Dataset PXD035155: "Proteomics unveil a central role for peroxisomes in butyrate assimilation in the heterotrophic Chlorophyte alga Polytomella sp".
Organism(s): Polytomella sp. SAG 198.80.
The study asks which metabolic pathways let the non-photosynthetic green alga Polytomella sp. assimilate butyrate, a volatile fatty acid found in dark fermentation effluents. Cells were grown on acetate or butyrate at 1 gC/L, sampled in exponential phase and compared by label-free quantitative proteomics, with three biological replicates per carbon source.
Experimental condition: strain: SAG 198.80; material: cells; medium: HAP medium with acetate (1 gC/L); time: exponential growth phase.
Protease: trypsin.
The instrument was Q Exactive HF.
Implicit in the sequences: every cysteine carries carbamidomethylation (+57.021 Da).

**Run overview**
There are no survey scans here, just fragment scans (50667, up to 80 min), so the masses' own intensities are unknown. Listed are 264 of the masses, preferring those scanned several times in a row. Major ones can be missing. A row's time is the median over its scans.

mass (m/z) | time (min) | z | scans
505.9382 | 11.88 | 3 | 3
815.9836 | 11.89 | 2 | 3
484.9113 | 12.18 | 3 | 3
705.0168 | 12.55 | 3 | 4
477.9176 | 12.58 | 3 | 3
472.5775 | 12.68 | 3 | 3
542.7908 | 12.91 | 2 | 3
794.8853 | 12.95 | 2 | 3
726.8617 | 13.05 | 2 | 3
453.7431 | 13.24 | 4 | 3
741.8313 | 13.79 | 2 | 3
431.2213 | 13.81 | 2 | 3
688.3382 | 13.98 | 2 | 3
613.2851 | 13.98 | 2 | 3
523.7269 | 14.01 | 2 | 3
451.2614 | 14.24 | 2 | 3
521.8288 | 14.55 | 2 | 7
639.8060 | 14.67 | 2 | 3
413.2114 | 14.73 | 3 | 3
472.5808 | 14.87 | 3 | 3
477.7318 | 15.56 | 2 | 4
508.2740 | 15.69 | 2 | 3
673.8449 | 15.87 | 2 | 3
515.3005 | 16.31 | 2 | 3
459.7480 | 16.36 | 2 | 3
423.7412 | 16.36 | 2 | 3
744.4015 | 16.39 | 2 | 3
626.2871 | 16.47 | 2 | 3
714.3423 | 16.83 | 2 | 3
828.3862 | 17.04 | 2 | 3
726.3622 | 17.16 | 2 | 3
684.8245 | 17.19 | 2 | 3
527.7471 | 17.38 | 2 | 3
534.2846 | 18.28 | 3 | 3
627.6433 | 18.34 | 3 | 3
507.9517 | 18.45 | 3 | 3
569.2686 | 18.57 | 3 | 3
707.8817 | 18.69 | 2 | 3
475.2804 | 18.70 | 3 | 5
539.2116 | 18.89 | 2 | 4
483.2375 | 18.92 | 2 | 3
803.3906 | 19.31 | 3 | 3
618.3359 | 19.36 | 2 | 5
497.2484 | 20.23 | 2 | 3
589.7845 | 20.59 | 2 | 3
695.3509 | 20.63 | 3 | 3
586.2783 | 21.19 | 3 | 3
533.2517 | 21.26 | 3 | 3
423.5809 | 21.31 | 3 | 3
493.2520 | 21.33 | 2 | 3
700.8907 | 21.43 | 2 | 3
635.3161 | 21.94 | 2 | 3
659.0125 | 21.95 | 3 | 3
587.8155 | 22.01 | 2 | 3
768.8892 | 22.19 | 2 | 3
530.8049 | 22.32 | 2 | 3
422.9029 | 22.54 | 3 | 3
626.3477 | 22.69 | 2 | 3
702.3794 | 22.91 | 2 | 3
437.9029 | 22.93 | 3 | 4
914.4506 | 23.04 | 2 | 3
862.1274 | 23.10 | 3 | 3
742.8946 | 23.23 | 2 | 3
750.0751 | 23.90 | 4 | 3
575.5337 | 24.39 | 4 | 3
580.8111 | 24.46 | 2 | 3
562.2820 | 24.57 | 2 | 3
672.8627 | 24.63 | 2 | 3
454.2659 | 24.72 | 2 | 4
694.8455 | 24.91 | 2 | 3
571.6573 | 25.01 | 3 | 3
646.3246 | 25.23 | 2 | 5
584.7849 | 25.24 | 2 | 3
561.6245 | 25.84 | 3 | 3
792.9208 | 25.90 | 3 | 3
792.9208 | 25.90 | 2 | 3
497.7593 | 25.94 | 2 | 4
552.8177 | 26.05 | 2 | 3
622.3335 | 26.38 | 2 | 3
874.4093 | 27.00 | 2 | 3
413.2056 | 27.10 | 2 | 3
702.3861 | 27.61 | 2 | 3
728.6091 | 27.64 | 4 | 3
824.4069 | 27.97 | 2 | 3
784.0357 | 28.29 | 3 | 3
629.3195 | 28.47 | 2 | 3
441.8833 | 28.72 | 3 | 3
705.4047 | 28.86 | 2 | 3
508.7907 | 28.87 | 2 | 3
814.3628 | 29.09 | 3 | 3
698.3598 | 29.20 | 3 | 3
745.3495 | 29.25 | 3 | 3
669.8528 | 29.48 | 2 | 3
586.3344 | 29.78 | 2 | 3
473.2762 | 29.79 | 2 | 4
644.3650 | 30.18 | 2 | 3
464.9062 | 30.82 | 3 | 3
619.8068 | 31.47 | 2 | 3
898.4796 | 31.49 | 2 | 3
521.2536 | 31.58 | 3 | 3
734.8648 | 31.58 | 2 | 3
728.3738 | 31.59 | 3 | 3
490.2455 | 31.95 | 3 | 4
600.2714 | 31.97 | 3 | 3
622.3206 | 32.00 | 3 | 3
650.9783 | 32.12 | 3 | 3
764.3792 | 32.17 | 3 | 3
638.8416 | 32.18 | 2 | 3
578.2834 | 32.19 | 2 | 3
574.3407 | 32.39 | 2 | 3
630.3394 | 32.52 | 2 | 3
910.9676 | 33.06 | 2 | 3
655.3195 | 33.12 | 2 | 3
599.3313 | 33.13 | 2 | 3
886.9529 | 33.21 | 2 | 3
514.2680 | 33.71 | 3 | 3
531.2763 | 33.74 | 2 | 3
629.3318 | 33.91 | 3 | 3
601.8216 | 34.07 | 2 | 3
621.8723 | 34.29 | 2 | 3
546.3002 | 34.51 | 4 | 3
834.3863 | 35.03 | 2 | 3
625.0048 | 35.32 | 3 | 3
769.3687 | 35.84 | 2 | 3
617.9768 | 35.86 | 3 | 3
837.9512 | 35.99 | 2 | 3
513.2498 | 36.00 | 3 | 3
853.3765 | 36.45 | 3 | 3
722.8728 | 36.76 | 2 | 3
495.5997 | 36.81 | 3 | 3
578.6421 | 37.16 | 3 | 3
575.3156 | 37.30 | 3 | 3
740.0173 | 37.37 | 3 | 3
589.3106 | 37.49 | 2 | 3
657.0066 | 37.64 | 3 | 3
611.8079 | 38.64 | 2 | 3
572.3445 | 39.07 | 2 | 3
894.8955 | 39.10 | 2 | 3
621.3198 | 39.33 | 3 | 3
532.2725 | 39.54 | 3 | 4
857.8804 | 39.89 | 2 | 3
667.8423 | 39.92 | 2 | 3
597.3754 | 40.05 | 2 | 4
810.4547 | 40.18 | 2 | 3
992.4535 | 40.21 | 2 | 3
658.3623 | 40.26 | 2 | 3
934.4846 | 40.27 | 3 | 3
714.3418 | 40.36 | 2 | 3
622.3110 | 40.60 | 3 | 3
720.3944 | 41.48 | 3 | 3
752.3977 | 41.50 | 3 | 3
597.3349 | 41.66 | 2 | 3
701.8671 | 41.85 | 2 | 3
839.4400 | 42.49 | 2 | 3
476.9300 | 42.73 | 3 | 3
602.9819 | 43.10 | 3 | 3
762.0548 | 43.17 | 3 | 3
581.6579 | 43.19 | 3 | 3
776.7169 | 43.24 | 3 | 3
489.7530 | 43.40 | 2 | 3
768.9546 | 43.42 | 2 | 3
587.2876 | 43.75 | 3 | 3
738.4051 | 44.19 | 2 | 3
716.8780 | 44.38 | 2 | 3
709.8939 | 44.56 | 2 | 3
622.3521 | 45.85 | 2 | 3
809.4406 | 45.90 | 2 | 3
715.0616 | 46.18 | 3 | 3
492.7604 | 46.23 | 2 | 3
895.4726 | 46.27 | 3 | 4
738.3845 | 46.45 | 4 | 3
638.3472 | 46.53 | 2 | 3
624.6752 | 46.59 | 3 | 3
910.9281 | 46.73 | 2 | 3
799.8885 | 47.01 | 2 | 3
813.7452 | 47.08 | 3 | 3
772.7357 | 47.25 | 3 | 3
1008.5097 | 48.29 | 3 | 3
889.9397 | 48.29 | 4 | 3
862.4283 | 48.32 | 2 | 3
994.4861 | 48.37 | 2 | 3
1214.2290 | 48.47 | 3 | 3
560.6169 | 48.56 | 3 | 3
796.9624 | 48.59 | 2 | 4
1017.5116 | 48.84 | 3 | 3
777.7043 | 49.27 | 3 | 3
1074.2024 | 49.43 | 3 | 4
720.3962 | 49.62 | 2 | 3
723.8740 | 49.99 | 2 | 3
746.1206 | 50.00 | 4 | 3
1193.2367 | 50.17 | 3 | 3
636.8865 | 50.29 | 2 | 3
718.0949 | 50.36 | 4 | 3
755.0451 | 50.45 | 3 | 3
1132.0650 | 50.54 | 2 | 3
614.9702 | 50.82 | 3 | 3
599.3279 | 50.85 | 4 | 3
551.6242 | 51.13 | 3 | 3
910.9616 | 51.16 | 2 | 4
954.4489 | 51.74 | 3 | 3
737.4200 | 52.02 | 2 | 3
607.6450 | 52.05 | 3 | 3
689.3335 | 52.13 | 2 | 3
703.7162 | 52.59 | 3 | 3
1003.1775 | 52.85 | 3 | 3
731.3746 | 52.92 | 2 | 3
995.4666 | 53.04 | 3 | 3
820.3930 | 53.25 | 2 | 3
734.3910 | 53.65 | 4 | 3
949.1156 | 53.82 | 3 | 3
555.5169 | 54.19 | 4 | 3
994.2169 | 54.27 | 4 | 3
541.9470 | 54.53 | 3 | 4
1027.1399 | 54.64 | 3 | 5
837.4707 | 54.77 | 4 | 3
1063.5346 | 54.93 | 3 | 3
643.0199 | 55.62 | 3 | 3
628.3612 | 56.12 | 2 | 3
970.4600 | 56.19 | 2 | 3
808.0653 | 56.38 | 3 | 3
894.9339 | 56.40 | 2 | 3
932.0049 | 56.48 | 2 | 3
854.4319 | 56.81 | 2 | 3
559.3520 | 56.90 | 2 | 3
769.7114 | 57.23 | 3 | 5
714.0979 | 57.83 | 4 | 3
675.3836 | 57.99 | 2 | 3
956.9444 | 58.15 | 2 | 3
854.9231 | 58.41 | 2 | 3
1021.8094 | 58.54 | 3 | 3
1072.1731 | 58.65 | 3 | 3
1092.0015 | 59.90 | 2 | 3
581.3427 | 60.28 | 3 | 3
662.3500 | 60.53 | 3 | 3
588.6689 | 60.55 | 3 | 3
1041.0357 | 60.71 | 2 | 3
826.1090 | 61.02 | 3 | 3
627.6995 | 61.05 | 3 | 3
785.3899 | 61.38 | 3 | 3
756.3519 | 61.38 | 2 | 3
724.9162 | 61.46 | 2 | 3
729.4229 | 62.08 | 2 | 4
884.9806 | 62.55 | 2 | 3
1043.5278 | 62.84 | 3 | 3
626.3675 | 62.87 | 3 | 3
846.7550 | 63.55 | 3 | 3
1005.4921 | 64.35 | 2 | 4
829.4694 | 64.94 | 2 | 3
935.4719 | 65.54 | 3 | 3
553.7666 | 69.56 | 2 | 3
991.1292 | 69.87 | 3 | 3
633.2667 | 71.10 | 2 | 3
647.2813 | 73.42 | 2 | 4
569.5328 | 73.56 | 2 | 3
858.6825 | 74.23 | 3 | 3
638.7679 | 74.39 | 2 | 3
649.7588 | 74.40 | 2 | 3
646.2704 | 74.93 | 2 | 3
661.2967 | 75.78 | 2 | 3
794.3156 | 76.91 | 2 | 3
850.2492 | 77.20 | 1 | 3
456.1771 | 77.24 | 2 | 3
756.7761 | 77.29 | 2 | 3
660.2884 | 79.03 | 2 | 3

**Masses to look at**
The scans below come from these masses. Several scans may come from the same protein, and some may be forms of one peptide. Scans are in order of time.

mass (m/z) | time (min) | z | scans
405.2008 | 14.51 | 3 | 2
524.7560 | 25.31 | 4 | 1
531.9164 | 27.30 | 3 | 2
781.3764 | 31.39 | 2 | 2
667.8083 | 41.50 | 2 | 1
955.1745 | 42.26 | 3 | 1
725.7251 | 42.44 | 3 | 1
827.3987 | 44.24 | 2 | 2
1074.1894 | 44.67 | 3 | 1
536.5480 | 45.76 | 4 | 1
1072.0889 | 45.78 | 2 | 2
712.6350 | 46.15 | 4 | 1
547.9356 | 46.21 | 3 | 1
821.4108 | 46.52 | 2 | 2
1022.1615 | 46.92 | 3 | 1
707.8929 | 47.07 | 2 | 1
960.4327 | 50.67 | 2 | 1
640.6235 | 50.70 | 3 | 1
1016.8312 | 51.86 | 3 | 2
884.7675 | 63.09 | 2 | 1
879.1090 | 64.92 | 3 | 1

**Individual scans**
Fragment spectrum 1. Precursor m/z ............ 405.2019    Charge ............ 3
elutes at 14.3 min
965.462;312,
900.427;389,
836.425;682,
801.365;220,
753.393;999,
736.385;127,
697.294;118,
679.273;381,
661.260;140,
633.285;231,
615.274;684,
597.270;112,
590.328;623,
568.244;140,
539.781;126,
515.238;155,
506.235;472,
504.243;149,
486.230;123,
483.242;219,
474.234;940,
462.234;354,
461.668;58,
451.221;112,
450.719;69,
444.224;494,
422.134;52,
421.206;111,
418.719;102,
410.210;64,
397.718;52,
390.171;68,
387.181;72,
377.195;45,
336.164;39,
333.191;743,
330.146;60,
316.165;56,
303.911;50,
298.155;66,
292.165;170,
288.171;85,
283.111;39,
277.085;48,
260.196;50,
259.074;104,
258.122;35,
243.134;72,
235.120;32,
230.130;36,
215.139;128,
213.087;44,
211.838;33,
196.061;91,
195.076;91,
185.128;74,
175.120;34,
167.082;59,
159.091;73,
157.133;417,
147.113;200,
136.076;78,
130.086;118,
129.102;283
Candidate: ALEM(+15.99)YKEWK
Posterior probability: 99%
Next best: none
Source protein: Mitochondrial ATP synthase subunit ASA9 (E6PBK9, Polytomella parva)
Peaks accounted for: 129.102 = y1-18, 130.086 = y1-17, 136.076 = imm(Y), 147.113 = y1, 157.133 = a2, 159.091 = imm(W), 185.128 = b2, 215.139 = LE-28 internal, 243.134 = LE internal, 259.074 = EM(+15.99)-18 internal, 277.085 = EM(+15.99) internal, 292.165 = YK internal, 316.165 = y2-17, 333.191 = y2, 377.195 = y5^2, 390.171 = LEM(+15.99) internal, 418.719 = y6-64^2, 421.206 = YKE internal, 444.224 = y3-18, 450.719 = y6^2, 462.234 = y3, 483.242 = y7-64^2, 506.235 = y7-18^2, 515.238 = y7^2, 568.244 = EM(+15.99)YK internal, 590.328 = y4, 753.393 = y5, 836.425 = y6-64, 900.427 = y6

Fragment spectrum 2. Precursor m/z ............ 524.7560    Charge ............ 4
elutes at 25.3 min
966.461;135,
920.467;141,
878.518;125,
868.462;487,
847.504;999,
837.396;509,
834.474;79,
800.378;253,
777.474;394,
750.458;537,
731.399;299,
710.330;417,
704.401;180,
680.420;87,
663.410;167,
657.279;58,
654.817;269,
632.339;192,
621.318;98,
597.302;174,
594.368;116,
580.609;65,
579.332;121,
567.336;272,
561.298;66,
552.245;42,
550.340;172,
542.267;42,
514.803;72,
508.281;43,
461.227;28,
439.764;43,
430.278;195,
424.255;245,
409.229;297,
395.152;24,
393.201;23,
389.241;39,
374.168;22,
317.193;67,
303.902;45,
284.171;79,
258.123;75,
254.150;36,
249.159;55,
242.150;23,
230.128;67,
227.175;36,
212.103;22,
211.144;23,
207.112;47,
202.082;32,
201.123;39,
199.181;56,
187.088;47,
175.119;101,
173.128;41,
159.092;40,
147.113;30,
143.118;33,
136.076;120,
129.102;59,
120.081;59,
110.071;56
Candidate: AWVDASDKDDDTPLHLAAR
Posterior probability: 99%
Next best: none
Source protein: Uncharacterized protein (PPAR00522_LOCUS12409, A0A7S0V372, Polytomella parva)
Peaks accounted for: 110.071 = imm(H), 159.092 = imm(W), 175.119 = y1, 230.128 = a2, 258.123 = b2, 284.171 = y5^2, 317.193 = y3, 389.241 = y7^2, 430.278 = y4, 439.764 = y8^2, 542.267 = y15^3, 567.336 = y5, 580.609 = y16^3, 680.420 = y6, 777.474 = y7, 878.518 = y8
Likely co-fragmented peptide: ASLLLYQDSTHHVAESIGR, 4+, precursor 525.02. Ions: 561.298 = y5, 632.339 = y6, 731.399 = y7, 868.462 = y8

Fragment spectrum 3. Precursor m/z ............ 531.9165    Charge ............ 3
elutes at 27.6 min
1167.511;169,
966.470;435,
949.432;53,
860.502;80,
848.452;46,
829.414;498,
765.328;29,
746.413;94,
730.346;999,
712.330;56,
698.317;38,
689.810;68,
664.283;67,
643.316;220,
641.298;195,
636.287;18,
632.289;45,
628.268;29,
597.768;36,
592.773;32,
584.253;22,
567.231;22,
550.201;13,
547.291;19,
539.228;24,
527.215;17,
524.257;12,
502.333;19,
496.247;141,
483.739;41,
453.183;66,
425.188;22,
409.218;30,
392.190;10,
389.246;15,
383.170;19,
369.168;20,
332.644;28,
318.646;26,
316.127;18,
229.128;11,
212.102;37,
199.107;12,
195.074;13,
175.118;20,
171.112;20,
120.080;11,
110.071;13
Candidate: TPNPW(+31.99)HVSFSYAR
Posterior probability: 90%
Next best: none
Source protein: Fructose-bisphosphate aldolase (PPAR00522_LOCUS4779, A0A7S0USX9, Polytomella parva)
Peaks accounted for: 110.071 = imm(H), 120.080 = imm(F), 171.112 = a2, 175.118 = y1, 199.107 = b2, 212.102 = PN internal, 229.128 = y2-17, 316.127 = PW(+31.99) internal, 383.170 = b6^2, 392.190 = b4-18, 409.218 = y3, 453.183 = PW(+31.99)H internal, 483.739 = y8^2, 496.247 = y4, 567.231 = NPW(+31.99)H internal, 592.773 = y9^2, 628.268 = b5, 632.289 = y10-18^2, 641.298 = y10^2, 643.316 = y5, 664.283 = PNPW(+31.99)H internal, 689.810 = y11-17^2, 698.317 = y11^2, 712.330 = y6-18, 730.346 = y6, 765.328 = b6, 829.414 = y7, 966.470 = y8, 1167.511 = b10-18

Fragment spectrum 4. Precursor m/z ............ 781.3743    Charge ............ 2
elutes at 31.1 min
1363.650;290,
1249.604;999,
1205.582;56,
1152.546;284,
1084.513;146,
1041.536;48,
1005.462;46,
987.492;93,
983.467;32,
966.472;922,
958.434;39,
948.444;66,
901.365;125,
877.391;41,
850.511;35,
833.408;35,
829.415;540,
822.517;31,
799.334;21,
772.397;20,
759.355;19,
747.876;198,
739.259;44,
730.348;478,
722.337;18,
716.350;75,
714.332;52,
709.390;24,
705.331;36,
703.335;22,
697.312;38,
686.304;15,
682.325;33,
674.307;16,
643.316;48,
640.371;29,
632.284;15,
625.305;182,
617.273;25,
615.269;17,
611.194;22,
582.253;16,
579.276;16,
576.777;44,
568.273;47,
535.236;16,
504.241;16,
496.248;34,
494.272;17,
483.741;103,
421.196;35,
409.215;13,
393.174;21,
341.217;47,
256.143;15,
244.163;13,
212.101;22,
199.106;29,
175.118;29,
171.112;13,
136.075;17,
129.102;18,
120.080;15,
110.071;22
Relative to scan 3, this peptide measures about 31.99 Da lighter. Shared peaks include that scan's y1, y3, y4, y5, y6, y7, y8 and y8^2. Shifted by that mass, divided by the ion's charge: scan 3's y9^2 to 576.777, y10^2 to 625.305, y11^2 to 682.325.
Candidate: TPNPWHVSFSYAR
Posterior probability: 99%
Next best: none
Source protein: Fructose-bisphosphate aldolase (PPAR00522_LOCUS4779, A0A7S0USX9, Polytomella parva)
Peaks accounted for: 110.071 = imm(H), 120.080 = imm(F), 136.075 = imm(Y), 171.112 = a2, 175.118 = y1, 199.106 = b2, 212.101 = PN internal, 393.174 = b4-17, 409.215 = y3, 421.196 = PWH internal, 483.741 = y8^2, 496.248 = y4, 535.236 = NPWH internal, 576.777 = y9^2, 625.305 = y10^2, 643.316 = y5, 682.325 = y11^2, 722.337 = y12-17^2, 730.348 = y6, 829.415 = y7, 966.472 = y8, 1152.546 = y9, 1249.604 = y10, 1363.650 = y11

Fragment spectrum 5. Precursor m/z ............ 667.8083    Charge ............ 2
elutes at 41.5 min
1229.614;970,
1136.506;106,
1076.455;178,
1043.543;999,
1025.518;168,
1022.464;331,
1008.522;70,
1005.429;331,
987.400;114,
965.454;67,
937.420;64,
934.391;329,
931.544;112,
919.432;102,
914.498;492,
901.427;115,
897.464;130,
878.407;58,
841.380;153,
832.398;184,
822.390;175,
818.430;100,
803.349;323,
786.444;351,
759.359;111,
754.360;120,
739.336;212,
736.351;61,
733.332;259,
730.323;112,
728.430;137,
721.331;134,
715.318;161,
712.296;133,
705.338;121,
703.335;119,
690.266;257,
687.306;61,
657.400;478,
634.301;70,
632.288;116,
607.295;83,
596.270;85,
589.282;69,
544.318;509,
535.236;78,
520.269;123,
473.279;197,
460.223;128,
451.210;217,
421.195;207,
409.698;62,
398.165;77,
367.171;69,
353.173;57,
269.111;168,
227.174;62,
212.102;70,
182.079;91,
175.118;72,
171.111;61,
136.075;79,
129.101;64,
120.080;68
Relative to scan 4, this peptide measures about 227.13 Da lighter. Moved by the same mass: that scan's y3 to 182.079 (y1 here), y4 to 269.111 (y2 here), y8 to 739.336 (y6 here), y10 to 1022.464 (y8 here), y11 to 1136.506 (y9 here).
Candidate: TPNPWHVSFSY
Posterior probability: 99%
Next best: none
Source protein: Fructose-bisphosphate aldolase (PPAR00522_LOCUS4779, A0A7S0USX9, Polytomella parva)
Peaks accounted for: 120.080 = imm(F), 136.075 = imm(Y), 171.111 = a2, 182.079 = y1, 269.111 = y2, 367.171 = b6^2, 398.165 = y3-18, 421.195 = PWH internal, 451.210 = b8-18^2, 460.223 = b8^2, 535.236 = NPWH internal, 596.270 = b5, 607.295 = PWHVS internal, 632.288 = PNPWH internal, 705.338 = a6, 715.318 = b6-18, 721.331 = y6-18, 733.332 = b6, 739.336 = y6, 754.360 = PWHVSF internal, 832.398 = b7, 901.427 = b8-18, 919.432 = b8, 1022.464 = y8, 1136.506 = y9

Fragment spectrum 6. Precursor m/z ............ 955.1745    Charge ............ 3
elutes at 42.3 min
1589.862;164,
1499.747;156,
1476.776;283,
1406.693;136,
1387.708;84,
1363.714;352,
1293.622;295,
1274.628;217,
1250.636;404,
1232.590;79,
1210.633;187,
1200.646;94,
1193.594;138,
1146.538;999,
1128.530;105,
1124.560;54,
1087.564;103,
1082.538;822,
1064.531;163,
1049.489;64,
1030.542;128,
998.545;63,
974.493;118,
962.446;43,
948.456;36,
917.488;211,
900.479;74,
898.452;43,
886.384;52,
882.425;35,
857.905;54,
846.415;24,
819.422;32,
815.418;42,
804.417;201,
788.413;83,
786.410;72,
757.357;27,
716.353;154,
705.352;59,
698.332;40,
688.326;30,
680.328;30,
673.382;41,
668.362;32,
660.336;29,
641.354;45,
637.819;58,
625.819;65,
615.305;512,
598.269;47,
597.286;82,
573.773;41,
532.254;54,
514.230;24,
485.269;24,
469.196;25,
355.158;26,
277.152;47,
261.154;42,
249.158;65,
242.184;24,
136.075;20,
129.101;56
Candidate: YLADNKVLFEGILLKPSM(+15.99)VTPGAENK
Posterior probability: 99%
Next best: none
Source protein: Fructose-bisphosphate aldolase (PPAR00522_LOCUS4779, A0A7S0USX9, Polytomella parva)
Peaks accounted for: 129.101 = y1-18, 136.075 = imm(Y), 242.184 = LK internal, 249.158 = a2, 261.154 = y2, 277.152 = b2, 355.158 = PGAE internal, 573.773 = y11^2, 615.305 = y6, 625.819 = b11^2, 637.819 = y12^2, 688.326 = b6-17, 705.352 = b6, 716.353 = y7, 786.410 = b7-18, 804.417 = b7, 815.418 = y8, 898.452 = y9-64, 900.479 = y17^2, 962.446 = y9, 1030.542 = y19^2, 1049.489 = y10, 1082.538 = y11-64, 1128.530 = y11-18, 1146.538 = y11, 1210.633 = y12-64, 1250.636 = b11, 1274.628 = y12, 1363.714 = b12, 1387.708 = y13

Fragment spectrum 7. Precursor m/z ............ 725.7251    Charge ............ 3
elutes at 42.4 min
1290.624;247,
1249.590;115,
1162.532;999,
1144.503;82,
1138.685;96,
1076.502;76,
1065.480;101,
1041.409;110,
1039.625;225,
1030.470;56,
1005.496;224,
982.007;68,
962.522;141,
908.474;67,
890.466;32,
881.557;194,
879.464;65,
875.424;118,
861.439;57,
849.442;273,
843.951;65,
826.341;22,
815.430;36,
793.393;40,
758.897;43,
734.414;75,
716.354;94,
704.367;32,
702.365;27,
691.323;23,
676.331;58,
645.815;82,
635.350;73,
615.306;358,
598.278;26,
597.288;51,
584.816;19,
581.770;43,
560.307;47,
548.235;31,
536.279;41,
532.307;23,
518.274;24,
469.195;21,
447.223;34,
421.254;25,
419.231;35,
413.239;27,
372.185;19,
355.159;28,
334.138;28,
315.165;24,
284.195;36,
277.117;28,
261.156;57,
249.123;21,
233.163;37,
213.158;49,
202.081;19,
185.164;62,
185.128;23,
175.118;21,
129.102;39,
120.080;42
Against scan 6, this peptide measures about 688.35 Da lighter. The peaks in common include that scan's y2, y6 and y7.
Candidate: VLFEGILLKPSM(+31.99)VTPGAENK
Posterior probability: 90%
Next best: none
Source protein: Fructose-bisphosphate aldolase (PPAR00522_LOCUS4779, A0A7S0USX9, Polytomella parva)
Peaks accounted for: 120.080 = imm(F), 129.102 = y1-18, 185.164 = a2, 213.158 = b2, 249.123 = FE-28 internal, 261.156 = y2, 277.117 = FE internal, 284.195 = GIL internal, 334.138 = FEG internal, 355.159 = PGAE internal, 372.185 = y3-18, 413.239 = EGIL internal, 447.223 = LFEG internal, 548.235 = PSM(+31.99)VT internal, 581.770 = y11^2, 598.278 = y6-17, 615.306 = y6, 645.815 = y12^2, 702.365 = y13^2, 716.354 = y7, 758.897 = y14^2, 843.951 = y16^2, 908.474 = y17^2, 982.007 = y18^2, 1065.480 = y10, 1162.532 = y11, 1290.624 = y12

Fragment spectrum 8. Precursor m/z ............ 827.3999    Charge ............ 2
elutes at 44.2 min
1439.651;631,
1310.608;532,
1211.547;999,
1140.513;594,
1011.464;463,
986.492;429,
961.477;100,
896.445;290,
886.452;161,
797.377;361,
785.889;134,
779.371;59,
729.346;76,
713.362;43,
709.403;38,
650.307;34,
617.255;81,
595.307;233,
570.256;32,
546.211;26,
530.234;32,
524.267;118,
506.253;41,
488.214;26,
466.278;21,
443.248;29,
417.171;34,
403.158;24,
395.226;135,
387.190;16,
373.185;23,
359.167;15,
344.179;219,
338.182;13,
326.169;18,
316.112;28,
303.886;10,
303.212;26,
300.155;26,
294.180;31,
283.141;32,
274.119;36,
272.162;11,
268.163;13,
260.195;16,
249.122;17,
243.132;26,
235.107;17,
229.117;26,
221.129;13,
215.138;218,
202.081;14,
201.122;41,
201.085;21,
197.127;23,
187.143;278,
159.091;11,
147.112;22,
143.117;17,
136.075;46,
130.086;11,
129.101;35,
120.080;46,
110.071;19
Candidate: TLEVAEDVW(+15.99)AETFK
Posterior probability: 90%
Next best: none
Source protein: Fructose-bisphosphate aldolase (PPAR00522_LOCUS4779, A0A7S0USX9, Polytomella parva)
Peaks accounted for: 120.080 = imm(F), 129.101 = y1-18, 130.086 = y1-17, 147.112 = y1, 159.091 = imm(W), 187.143 = a2, 197.127 = b2-18, 201.085 = AE internal, 201.122 = EV-28 internal, 215.138 = b2, 229.117 = EV internal, 243.132 = LE internal, 249.122 = TF internal, 274.119 = W(+15.99)A internal, 294.180 = y2, 300.155 = EVA internal, 316.112 = AED internal, 326.169 = b3-18, 344.179 = b3, 373.185 = VW(+15.99)A internal, 395.226 = y3, 403.158 = W(+15.99)AE internal, 417.171 = DVW(+15.99) internal, 443.248 = b4, 488.214 = DVW(+15.99)A internal, 506.253 = y4-18, 524.267 = y4, 546.211 = EDVW(+15.99) internal, 595.307 = y5, 779.371 = y6-18, 797.377 = y6, 896.445 = y7, 1011.464 = y8, 1140.513 = y9, 1211.547 = y10, 1310.608 = y11, 1439.651 = y12

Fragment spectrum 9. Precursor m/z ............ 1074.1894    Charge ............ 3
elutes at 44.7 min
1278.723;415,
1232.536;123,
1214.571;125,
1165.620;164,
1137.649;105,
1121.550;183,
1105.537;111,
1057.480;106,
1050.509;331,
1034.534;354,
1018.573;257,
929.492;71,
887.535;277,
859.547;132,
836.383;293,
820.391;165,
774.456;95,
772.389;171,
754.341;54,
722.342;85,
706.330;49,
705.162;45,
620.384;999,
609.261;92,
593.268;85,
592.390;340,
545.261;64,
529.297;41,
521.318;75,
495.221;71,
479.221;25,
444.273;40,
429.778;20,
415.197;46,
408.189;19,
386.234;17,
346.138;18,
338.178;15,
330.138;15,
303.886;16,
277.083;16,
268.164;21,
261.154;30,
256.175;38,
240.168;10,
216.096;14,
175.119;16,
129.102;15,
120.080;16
Candidate: RVPPAVPGIMFLSGGQSEM(+15.99)EATLNLNSM(+15.99)NK
Posterior probability: 99%
Next best: none
Source protein: Fructose-bisphosphate aldolase (PPAR00522_LOCUS4779, A0A7S0USX9, Polytomella parva)
Peaks accounted for: 120.080 = b2-17^2, 129.102 = y1-18, 216.096 = QS internal, 256.175 = b2, 261.154 = y2, 268.164 = PAV internal, 277.083 = EM(+15.99) internal, 330.138 = SGGQ internal, 408.189 = y3, 444.273 = b9^2, 495.221 = y4, 521.318 = b5, 545.261 = y5-64, 592.390 = a6, 609.261 = y5, 620.384 = b6, 722.342 = y6, 772.389 = y7-64, 774.456 = b8, 836.383 = y7, 859.547 = a9, 887.535 = b9, 1018.573 = b10, 1050.509 = y9, 1121.550 = y10, 1278.723 = b12

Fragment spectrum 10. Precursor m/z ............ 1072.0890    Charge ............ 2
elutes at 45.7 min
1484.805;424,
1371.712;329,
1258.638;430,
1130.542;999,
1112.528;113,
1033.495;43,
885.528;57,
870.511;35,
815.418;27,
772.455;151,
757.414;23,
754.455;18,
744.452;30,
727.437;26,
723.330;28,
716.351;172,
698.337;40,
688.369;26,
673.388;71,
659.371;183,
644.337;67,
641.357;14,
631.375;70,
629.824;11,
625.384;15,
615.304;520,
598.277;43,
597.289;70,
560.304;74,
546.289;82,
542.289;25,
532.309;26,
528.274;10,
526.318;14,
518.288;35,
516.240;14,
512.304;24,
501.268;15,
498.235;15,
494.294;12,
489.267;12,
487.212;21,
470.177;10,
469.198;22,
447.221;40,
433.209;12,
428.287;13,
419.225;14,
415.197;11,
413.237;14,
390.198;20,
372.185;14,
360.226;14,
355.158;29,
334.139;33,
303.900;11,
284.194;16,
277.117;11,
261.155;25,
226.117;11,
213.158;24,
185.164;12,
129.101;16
Against scan 7, the neutral mass is about 31.99 Da lighter. Recurring here: scan 7's b2, y2, y6 and y7. Shifted by that mass, divided by the ion's charge: that scan's y10 to 1033.495, y11 to 1130.542, y12 to 1258.638, y12^2 to 629.824.
Candidate: VLFEGILLKPSMVTPGAENK
Posterior probability: 99%
Next best: none
Source protein: Fructose-bisphosphate aldolase (PPAR00522_LOCUS4779, A0A7S0USX9, Polytomella parva)
Peaks accounted for: 129.101 = y1-18, 185.164 = a2, 213.158 = b2, 226.117 = PGA internal, 261.155 = y2, 277.117 = FE internal, 284.194 = GIL internal, 334.139 = FEG internal, 355.158 = PGAE internal, 360.226 = b3, 372.185 = y3-18, 390.198 = y3, 413.237 = EGIL internal, 415.197 = PSMV internal, 447.221 = LFEG internal, 469.198 = PGAEN internal, 489.267 = b4, 528.274 = b5-18, 546.289 = b5, 597.289 = y6-18, 598.277 = y6-17, 615.304 = y6, 629.824 = y12^2, 631.375 = a6, 641.357 = b6-18, 659.371 = b6, 698.337 = y7-18, 716.351 = y7, 772.455 = b7, 815.418 = y8, 885.528 = b8, 1033.495 = y10, 1112.528 = y11-18, 1130.542 = y11, 1258.638 = y12, 1371.712 = y13, 1484.805 = y14

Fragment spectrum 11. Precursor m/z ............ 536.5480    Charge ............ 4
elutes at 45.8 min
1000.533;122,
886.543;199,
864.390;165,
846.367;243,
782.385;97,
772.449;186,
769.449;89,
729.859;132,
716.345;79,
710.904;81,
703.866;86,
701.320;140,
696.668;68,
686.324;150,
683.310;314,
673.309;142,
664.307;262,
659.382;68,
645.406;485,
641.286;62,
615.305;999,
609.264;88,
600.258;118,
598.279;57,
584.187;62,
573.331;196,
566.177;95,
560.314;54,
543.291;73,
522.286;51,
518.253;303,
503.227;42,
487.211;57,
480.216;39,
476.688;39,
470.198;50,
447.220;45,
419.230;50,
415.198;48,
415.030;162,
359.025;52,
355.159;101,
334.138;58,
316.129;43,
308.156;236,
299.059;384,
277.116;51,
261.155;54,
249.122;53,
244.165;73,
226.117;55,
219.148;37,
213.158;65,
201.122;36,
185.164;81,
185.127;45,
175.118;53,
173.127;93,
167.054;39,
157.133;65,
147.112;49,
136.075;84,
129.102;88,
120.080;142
The same neutral mass as scan 10, at another charge and at about the same time. Recurring here: scan 10's b2, b7, y2, y6 and y7.
Candidate: VLFEGILLKPSMVTPGAENK
Posterior probability: 90%
Next best: none
Source protein: Fructose-bisphosphate aldolase (PPAR00522_LOCUS4779, A0A7S0USX9, Polytomella parva)
Peaks accounted for: 120.080 = imm(F), 129.102 = y1-18, 147.112 = y1, 185.164 = a2, 213.158 = b2, 226.117 = PGA internal, 261.155 = y2, 308.156 = y6^2, 316.129 = PSM internal, 334.138 = FEG internal, 355.159 = PGAE internal, 415.198 = PSMV internal, 447.220 = LFEG internal, 518.253 = y5, 598.279 = y6-17, 615.305 = y6, 716.345 = y7, 772.449 = b7

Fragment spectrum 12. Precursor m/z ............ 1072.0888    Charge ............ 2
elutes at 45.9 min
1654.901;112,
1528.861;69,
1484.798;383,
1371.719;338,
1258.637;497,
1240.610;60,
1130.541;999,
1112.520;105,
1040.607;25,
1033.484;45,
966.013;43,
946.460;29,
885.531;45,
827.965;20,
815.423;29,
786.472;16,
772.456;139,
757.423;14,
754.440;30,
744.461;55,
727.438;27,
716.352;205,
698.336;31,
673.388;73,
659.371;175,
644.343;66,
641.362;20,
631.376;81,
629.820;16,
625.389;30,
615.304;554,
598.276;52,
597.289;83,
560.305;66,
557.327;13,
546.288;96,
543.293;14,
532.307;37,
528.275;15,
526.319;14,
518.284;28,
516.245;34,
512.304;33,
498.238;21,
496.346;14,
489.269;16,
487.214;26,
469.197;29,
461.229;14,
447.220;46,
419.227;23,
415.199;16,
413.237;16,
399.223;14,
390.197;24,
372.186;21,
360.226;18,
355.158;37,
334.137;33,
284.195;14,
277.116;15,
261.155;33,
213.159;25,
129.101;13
The same neutral mass as scan 11, at another charge and at about the same time. Recurring here: scan 11's b2, b7, y2, y6 and y7.
Candidate: VLFEGILLKPSMVTPGAENK
Posterior probability: 99%
Next best: none
Source protein: Fructose-bisphosphate aldolase (PPAR00522_LOCUS4779, A0A7S0USX9, Polytomella parva)
Peaks accounted for: 129.101 = y1-18, 213.159 = b2, 261.155 = y2, 277.116 = FE internal, 284.195 = GIL internal, 334.137 = FEG internal, 355.158 = PGAE internal, 360.226 = b3, 372.186 = y3-18, 390.197 = y3, 413.237 = EGIL internal, 415.199 = PSMV internal, 447.220 = LFEG internal, 461.229 = y4, 469.197 = PGAEN internal, 489.269 = b4, 516.245 = PSMVT internal, 528.275 = b5-18, 546.288 = b5, 597.289 = y6-18, 598.276 = y6-17, 615.304 = y6, 629.820 = y12^2, 631.376 = a6, 641.362 = b6-18, 659.371 = b6, 698.336 = y7-18, 716.352 = y7, 744.461 = a7, 754.440 = b7-18, 772.456 = b7, 815.423 = y8, 827.965 = y16^2, 885.531 = b8, 946.460 = y9, 966.013 = y18^2, 1033.484 = y10, 1112.520 = y11-18, 1130.541 = y11, 1240.610 = y12-18, 1258.637 = y12, 1371.719 = y13, 1484.798 = y14, 1528.861 = b14, 1654.901 = y16

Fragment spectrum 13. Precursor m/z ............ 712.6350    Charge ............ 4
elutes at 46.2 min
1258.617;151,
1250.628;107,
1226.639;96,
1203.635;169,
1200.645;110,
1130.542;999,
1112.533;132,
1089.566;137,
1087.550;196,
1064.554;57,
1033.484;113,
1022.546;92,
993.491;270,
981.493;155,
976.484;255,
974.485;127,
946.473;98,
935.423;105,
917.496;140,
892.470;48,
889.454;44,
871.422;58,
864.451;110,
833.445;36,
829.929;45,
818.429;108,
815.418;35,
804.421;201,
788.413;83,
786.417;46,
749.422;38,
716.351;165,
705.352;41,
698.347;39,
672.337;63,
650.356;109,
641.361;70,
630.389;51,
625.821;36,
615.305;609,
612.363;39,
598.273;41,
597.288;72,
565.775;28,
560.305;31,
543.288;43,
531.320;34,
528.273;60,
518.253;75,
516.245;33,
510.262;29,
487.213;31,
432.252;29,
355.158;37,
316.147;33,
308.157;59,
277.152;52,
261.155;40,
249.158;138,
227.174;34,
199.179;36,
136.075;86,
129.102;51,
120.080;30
Against scan 6, the neutral mass is about 15.99 Da lighter. Shared peaks include scan 6's b6, b7, b11, b11^2, y2, y6, y7 and y8. Moved by the same mass, divided by the ion's charge: that scan's y9 to 946.473, y10 to 1033.484, y11 to 1130.542, y11^2 to 565.775, y12 to 1258.617.
Candidate: YLADNKVLFEGILLKPSMVTPGAENK
Posterior probability: 99%
Next best: none
Source protein: Fructose-bisphosphate aldolase (PPAR00522_LOCUS4779, A0A7S0USX9, Polytomella parva)
Peaks accounted for: 120.080 = imm(F), 129.102 = y1-18, 136.075 = imm(Y), 199.179 = IL-28 internal, 227.174 = IL internal, 249.158 = a2, 261.155 = y2, 277.152 = b2, 308.157 = y6^2, 355.158 = PGAE internal, 516.245 = PSMVT internal, 518.253 = y5, 565.775 = y11^2, 597.288 = y6-18, 598.273 = y6-17, 615.305 = y6, 625.821 = b11^2, 698.347 = y7-18, 705.352 = b6, 716.351 = y7, 786.417 = b7-18, 804.421 = b7, 815.418 = y8, 892.470 = y17^2, 917.496 = b8, 946.473 = y9, 1022.546 = y19^2, 1033.484 = y10, 1064.554 = b9, 1112.533 = y11-18, 1130.542 = y11, 1250.628 = b11, 1258.617 = y12
Likely co-fragmented peptide: ATDKPFQM(+15.99)PIEDVFSIAGR, 3+, precursor 713.35. Ions: 650.356 = y6, 749.422 = y7, 864.451 = y8, 935.423 = b8, 993.491 = y9

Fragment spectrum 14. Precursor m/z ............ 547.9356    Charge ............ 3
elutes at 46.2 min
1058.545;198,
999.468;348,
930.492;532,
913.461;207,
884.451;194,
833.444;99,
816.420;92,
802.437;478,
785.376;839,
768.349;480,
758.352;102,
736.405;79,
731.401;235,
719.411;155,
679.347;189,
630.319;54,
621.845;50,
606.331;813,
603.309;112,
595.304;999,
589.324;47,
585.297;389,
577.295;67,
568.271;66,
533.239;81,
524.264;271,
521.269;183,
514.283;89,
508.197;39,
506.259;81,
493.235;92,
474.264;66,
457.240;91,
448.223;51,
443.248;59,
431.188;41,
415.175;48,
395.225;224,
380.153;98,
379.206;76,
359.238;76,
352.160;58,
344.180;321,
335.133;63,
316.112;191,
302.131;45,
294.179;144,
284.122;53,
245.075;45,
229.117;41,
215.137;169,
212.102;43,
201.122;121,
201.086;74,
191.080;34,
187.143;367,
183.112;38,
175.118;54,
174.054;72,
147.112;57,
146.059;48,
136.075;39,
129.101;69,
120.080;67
Against scan 8, this peptide measures about 12.00 Da lighter. The peaks in common include scan 8's b2, b3, b4, y1, y2, y3, y4 and y5. Shifted by that mass: that scan's y6 to 785.376, y7 to 884.451, y8 to 999.468.
Candidate: TLEVAEDVW(+3.99)AETFK
Posterior probability: 90%
Next best: none
Source protein: Fructose-bisphosphate aldolase (PPAR00522_LOCUS4779, A0A7S0USX9, Polytomella parva)
Peaks accounted for: 120.080 = imm(F), 129.101 = y1-18, 147.112 = y1, 187.143 = a2, 201.086 = AE internal, 201.122 = EV-28 internal, 215.137 = b2, 229.117 = EV internal, 245.075 = ED internal, 284.122 = AET-18 internal, 294.179 = y2, 302.131 = AET internal, 316.112 = AED internal, 344.180 = b3, 395.225 = y3, 443.248 = b4, 506.259 = y4-18, 514.283 = b5, 524.264 = y4, 577.295 = y5-18, 595.304 = y5, 758.352 = b7, 768.349 = y6-17, 785.376 = y6, 884.451 = y7, 999.468 = y8

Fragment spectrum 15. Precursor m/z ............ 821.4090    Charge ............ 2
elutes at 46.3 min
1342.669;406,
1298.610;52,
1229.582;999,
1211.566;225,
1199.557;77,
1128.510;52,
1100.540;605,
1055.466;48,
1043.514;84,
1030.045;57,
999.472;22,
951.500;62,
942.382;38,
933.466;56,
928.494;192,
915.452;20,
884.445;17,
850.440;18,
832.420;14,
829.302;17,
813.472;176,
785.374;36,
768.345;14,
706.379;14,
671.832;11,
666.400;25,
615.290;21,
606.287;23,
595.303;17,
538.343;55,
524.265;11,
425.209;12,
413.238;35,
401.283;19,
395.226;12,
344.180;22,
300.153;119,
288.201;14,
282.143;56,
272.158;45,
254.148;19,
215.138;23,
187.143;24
The same neutral mass as scan 14, in a different charge state and at about the same time. Shared peaks include that scan's b2, b3, y3, y4, y5, y6, y7 and y8.
Candidate: TLEVAEDVW(+3.99)AETFK
Posterior probability: 75%
Next best: none
Source protein: Fructose-bisphosphate aldolase (PPAR00522_LOCUS4779, A0A7S0USX9, Polytomella parva), if the peptide is right
Peaks accounted for: 187.143 = a2, 215.138 = b2, 282.143 = EVA-18 internal, 300.153 = EVA internal, 344.180 = b3, 395.226 = y3, 413.238 = LEVA internal, 524.265 = y4, 595.303 = y5, 768.345 = y6-17, 785.374 = y6, 884.445 = y7, 999.472 = y8, 1128.510 = y9, 1199.557 = y10, 1298.610 = y11

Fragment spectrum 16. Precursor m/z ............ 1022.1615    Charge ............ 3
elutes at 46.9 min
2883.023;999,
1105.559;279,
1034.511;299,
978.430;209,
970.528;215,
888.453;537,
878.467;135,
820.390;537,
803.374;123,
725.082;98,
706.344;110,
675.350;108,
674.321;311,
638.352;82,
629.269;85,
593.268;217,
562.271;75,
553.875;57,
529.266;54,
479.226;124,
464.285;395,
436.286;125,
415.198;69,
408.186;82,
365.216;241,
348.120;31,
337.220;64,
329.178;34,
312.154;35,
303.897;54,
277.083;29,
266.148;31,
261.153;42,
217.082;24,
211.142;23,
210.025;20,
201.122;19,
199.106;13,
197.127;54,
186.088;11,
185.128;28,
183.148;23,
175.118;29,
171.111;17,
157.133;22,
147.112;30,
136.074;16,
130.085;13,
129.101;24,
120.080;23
Candidate: VPPAVPGIM(+15.99)FLSGGQSEM(+15.99)EATLNLNSMNK
Posterior probability: 90%
Next best: none
Source protein: Fructose-bisphosphate aldolase (PPAR00522_LOCUS4779, A0A7S0USX9, Polytomella parva)
Peaks accounted for: 120.080 = imm(F), 129.101 = y1-18, 130.085 = y1-17, 147.112 = y1, 171.111 = AV internal, 186.088 = GQ internal, 197.127 = b2, 201.122 = LS internal, 217.082 = SE internal, 261.153 = y2, 266.148 = PPA internal, 277.083 = EM(+15.99) internal, 329.178 = TLN internal, 337.220 = a4, 348.120 = M(+15.99)EA internal, 365.216 = b4, 415.198 = PGIM(+15.99) internal, 436.286 = a5, 464.285 = b5, 479.226 = y4, 593.268 = y5, 675.350 = PGIM(+15.99)FL internal, 706.344 = y6, 803.374 = y7-17, 820.390 = y7, 878.467 = b9, 1034.511 = y9, 1105.559 = y10

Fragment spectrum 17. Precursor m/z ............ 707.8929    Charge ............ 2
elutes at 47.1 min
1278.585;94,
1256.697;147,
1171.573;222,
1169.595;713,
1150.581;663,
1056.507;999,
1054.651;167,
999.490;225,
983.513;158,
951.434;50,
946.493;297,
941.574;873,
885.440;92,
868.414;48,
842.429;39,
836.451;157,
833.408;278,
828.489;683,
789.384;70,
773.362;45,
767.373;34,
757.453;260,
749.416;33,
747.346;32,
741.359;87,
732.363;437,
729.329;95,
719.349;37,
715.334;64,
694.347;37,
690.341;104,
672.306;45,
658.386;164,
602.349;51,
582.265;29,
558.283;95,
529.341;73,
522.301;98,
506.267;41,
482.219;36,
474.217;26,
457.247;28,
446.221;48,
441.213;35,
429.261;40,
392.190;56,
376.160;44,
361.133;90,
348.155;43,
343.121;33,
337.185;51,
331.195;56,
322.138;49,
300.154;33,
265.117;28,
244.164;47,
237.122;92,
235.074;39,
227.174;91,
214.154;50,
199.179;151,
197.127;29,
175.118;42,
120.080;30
Candidate: SASDILAVELLQR
Posterior probability: 99%
Next best: none
Source protein: Phosphoenolpyruvate carboxylase (PPAR00522_LOCUS12890, A0A7S0V0R6, Polytomella parva)
Peaks accounted for: 175.118 = y1, 300.154 = AVE internal, 343.121 = b4-18, 361.133 = b4, 446.221 = a5, 474.217 = b5, 529.341 = y4, 658.386 = y5, 757.453 = y6, 828.489 = y7, 941.574 = y8, 1054.651 = y9

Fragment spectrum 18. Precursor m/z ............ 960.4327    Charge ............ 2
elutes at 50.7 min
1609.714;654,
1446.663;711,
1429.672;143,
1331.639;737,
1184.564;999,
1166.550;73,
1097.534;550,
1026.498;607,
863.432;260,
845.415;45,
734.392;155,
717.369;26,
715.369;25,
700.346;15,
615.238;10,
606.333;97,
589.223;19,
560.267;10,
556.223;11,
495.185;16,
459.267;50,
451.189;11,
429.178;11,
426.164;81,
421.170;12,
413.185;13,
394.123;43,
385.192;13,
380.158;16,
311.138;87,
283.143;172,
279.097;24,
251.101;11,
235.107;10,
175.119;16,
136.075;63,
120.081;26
Candidate: YFYDFSAYEQFGLNR
Posterior probability: 99%
Next best: none
Source protein: Mitochondrial ATP synthase subunit ASA9 (E6PBK9, Polytomella parva)
Peaks accounted for: 120.081 = imm(F), 136.075 = imm(Y), 175.119 = y1, 235.107 = FS internal, 251.101 = YD-28 internal, 279.097 = YD internal, 283.143 = a2, 311.138 = b2, 421.170 = YEQ internal, 426.164 = FYD internal, 459.267 = y4, 589.223 = b4, 606.333 = y5, 717.369 = y6-17, 734.392 = y6, 845.415 = y7-18, 863.432 = y7, 1026.498 = y8, 1097.534 = y9, 1166.550 = y10-18, 1184.564 = y10, 1331.639 = y11, 1446.663 = y12, 1609.714 = y13

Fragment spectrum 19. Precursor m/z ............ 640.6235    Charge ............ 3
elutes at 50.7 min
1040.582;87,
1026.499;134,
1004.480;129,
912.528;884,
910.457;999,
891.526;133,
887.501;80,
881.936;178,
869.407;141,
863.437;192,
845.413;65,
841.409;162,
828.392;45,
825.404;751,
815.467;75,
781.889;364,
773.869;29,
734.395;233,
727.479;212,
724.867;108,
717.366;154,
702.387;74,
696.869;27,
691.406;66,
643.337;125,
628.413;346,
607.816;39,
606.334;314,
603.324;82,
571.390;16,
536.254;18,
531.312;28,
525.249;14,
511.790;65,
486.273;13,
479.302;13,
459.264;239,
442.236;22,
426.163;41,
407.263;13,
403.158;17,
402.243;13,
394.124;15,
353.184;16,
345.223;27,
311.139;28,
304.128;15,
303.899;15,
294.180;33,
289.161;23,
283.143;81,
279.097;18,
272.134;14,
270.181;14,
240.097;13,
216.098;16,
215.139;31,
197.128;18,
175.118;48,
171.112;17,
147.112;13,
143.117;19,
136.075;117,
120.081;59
Same neutral mass as scan 18, in a different charge state and at about the same time. The peaks in common include that scan's b2, y1, y4, y5, y6, y7 and y8.
Candidate: YFYDFSAYEQFGLNR
Posterior probability: 99%
Next best: none
Source protein: Mitochondrial ATP synthase subunit ASA9 (E6PBK9, Polytomella parva)
Peaks accounted for: 120.081 = imm(F), 136.075 = imm(Y), 175.118 = y1, 272.134 = y2-17, 283.143 = a2, 289.161 = y2, 311.139 = b2, 402.243 = y3, 426.163 = FYD internal, 442.236 = y4-17, 459.264 = y4, 606.334 = y5, 717.366 = y6-17, 734.395 = y6, 863.437 = y7, 1026.499 = y8

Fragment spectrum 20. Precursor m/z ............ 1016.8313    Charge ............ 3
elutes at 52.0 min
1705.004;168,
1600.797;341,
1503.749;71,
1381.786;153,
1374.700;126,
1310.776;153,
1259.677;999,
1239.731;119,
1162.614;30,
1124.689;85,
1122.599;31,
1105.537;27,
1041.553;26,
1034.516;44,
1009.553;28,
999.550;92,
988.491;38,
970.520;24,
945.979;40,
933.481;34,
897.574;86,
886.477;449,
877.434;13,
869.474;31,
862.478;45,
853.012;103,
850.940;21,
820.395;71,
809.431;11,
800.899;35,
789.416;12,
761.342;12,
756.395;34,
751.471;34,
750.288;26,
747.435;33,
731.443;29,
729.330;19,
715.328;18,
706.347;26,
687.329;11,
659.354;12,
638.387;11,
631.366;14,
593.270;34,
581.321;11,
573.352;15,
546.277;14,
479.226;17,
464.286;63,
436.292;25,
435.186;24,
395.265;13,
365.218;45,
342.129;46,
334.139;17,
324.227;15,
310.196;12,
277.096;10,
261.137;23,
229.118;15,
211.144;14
Against scan 16, this peptide measures about 15.99 Da lighter. Recurring here: that scan's b4, b5, y4, y5, y6, y7 and y9. Shifted by that mass: that scan's b9 to 862.478.
Candidate: VPPAVPGIMFLSGGQSEM(+15.99)EATLNLNSMNK
Posterior probability: 90%
Next best: none
Source protein: Fructose-bisphosphate aldolase (PPAR00522_LOCUS4779, A0A7S0USX9, Polytomella parva)
Peaks accounted for: 365.218 = b4, 436.292 = a5, 464.286 = b5, 479.226 = y4, 593.270 = y5, 706.347 = y6, 731.443 = b8, 820.395 = y7, 862.478 = b9, 933.481 = y8, 1009.553 = b10, 1034.516 = y9

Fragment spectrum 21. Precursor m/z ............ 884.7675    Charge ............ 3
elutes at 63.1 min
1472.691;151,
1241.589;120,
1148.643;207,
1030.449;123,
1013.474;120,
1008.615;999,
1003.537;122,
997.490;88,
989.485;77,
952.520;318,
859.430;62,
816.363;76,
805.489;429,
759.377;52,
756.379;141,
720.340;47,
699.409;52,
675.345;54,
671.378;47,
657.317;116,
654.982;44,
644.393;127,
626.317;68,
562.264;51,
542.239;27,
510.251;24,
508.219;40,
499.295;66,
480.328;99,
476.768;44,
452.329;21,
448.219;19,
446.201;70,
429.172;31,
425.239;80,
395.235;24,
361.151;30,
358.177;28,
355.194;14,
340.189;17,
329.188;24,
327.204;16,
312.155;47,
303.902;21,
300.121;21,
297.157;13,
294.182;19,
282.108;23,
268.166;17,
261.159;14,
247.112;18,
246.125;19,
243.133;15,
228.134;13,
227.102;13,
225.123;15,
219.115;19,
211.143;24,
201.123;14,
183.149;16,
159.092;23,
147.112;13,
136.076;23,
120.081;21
Candidate: RPLIPLDM(+15.99)PMTEEVQEVFDTFK selected as M+1
Posterior probability: 98%
Next best: none
Source protein: Phosphoenolpyruvate carboxylase (PPAR00522_LOCUS12890, A0A7S0V0R6, Polytomella parva)
Peaks accounted for: 120.081 = imm(F), 147.112 = y1, 247.112 = y4-17^2, 294.182 = y2, 395.235 = y3, 452.329 = a4, 476.768 = b8^2, 480.328 = b4, 510.251 = y4, 657.317 = y5, 756.379 = y6, 805.489 = b7, 952.520 = b8, 989.485 = b17-17^2, 1013.474 = y8, 1241.589 = y10

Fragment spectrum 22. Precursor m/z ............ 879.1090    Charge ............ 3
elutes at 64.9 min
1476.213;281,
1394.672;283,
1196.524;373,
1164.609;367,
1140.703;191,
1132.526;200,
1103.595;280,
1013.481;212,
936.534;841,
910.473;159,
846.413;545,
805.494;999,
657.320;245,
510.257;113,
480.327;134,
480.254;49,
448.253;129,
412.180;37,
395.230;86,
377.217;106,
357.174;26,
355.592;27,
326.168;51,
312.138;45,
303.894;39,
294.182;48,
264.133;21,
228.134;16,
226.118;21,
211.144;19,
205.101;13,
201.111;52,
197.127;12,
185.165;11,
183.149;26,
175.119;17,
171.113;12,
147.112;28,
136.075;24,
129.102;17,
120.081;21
Candidate: RPLIPLDMPMTEEVQEVFDTFK
Posterior probability: 90%
Next best: none
Source protein: Phosphoenolpyruvate carboxylase (PPAR00522_LOCUS12890, A0A7S0V0R6, Polytomella parva)
Peaks accounted for: 120.081 = imm(F), 129.102 = y1-18, 147.112 = y1, 175.119 = b3-18^2, 183.149 = PL-28 internal, 211.144 = PL internal, 228.134 = VQ internal, 294.182 = y2, 326.168 = PLD internal, 357.174 = EVQ internal, 377.217 = y3-18, 395.230 = y3, 480.327 = b4, 510.257 = y4, 657.320 = y5, 805.494 = b7, 936.534 = b8, 1013.481 = y8, 1164.609 = b10

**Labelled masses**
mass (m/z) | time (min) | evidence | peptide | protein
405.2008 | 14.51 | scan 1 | ALEM(+15.99)YKEWK | Mitochondrial ATP synthase subunit ASA9 (E6PBK9)
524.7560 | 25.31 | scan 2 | AWVDASDKDDDTPLHLAAR | Uncharacterized protein (A0A7S0V372)
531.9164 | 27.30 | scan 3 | TPNPW(+31.99)HVSFSYAR | Fructose-bisphosphate aldolase (A0A7S0USX9)
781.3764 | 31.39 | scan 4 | TPNPWHVSFSYAR | Fructose-bisphosphate aldolase (A0A7S0USX9)
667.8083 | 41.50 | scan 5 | TPNPWHVSFSY | Fructose-bisphosphate aldolase (A0A7S0USX9)
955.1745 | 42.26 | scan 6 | YLADNKVLFEGILLKPSM(+15.99)VTPGAENK | Fructose-bisphosphate aldolase (A0A7S0USX9)
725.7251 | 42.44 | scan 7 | VLFEGILLKPSM(+31.99)VTPGAENK | Fructose-bisphosphate aldolase (A0A7S0USX9)
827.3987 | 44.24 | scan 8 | TLEVAEDVW(+15.99)AETFK | Fructose-bisphosphate aldolase (A0A7S0USX9)
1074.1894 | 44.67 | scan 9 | RVPPAVPGIMFLSGGQSEM(+15.99)EATLNLNSM(+15.99)NK | Fructose-bisphosphate aldolase (A0A7S0USX9)
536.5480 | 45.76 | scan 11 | VLFEGILLKPSMVTPGAENK | Fructose-bisphosphate aldolase (A0A7S0USX9)
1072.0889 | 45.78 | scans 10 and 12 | VLFEGILLKPSMVTPGAENK | Fructose-bisphosphate aldolase (A0A7S0USX9)
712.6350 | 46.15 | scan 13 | YLADNKVLFEGILLKPSMVTPGAENK | Fructose-bisphosphate aldolase (A0A7S0USX9)
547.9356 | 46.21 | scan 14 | TLEVAEDVW(+3.99)AETFK | Fructose-bisphosphate aldolase (A0A7S0USX9)
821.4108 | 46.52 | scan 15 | TLEVAEDVW(+3.99)AETFK (uncertain) | Fructose-bisphosphate aldolase (A0A7S0USX9), if the peptide is right
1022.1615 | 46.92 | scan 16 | VPPAVPGIM(+15.99)FLSGGQSEM(+15.99)EATLNLNSMNK | Fructose-bisphosphate aldolase (A0A7S0USX9)
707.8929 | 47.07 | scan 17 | SASDILAVELLQR | Phosphoenolpyruvate carboxylase (A0A7S0V0R6)
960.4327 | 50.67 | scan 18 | YFYDFSAYEQFGLNR | Mitochondrial ATP synthase subunit ASA9 (E6PBK9)
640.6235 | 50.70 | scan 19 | YFYDFSAYEQFGLNR | Mitochondrial ATP synthase subunit ASA9 (E6PBK9)
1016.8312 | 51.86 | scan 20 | VPPAVPGIMFLSGGQSEM(+15.99)EATLNLNSMNK | Fructose-bisphosphate aldolase (A0A7S0USX9)
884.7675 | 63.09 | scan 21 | RPLIPLDM(+15.99)PMTEEVQEVFDTFK selected as M+1 | Phosphoenolpyruvate carboxylase (A0A7S0V0R6)
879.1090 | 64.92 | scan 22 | RPLIPLDMPMTEEVQEVFDTFK | Phosphoenolpyruvate carboxylase (A0A7S0V0R6)

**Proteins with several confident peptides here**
- Scans 1, 18 and 19: 2 peptides of Mitochondrial ATP synthase subunit ASA9 (E6PBK9, Polytomella parva). These scans cover residues 14-28 and 86-94 of its 97 residues.
- Scans 3, 4, 5, 6, 7, 8, 9, 10, 11, 12, 13, 14, 16 and 20: 7 peptides of Fructose-bisphosphate aldolase (PPAR00522_LOCUS4779, A0A7S0USX9, Polytomella parva). These scans cover residues 61-100 and 119-161 of its 220 residues. Scan 15 may belong here too.
- Scans 17, 21 and 22: 2 peptides of Phosphoenolpyruvate carboxylase (PPAR00522_LOCUS12890, A0A7S0V0R6, Polytomella parva). These scans cover residues 190-211 and 231-243 of its 265 residues.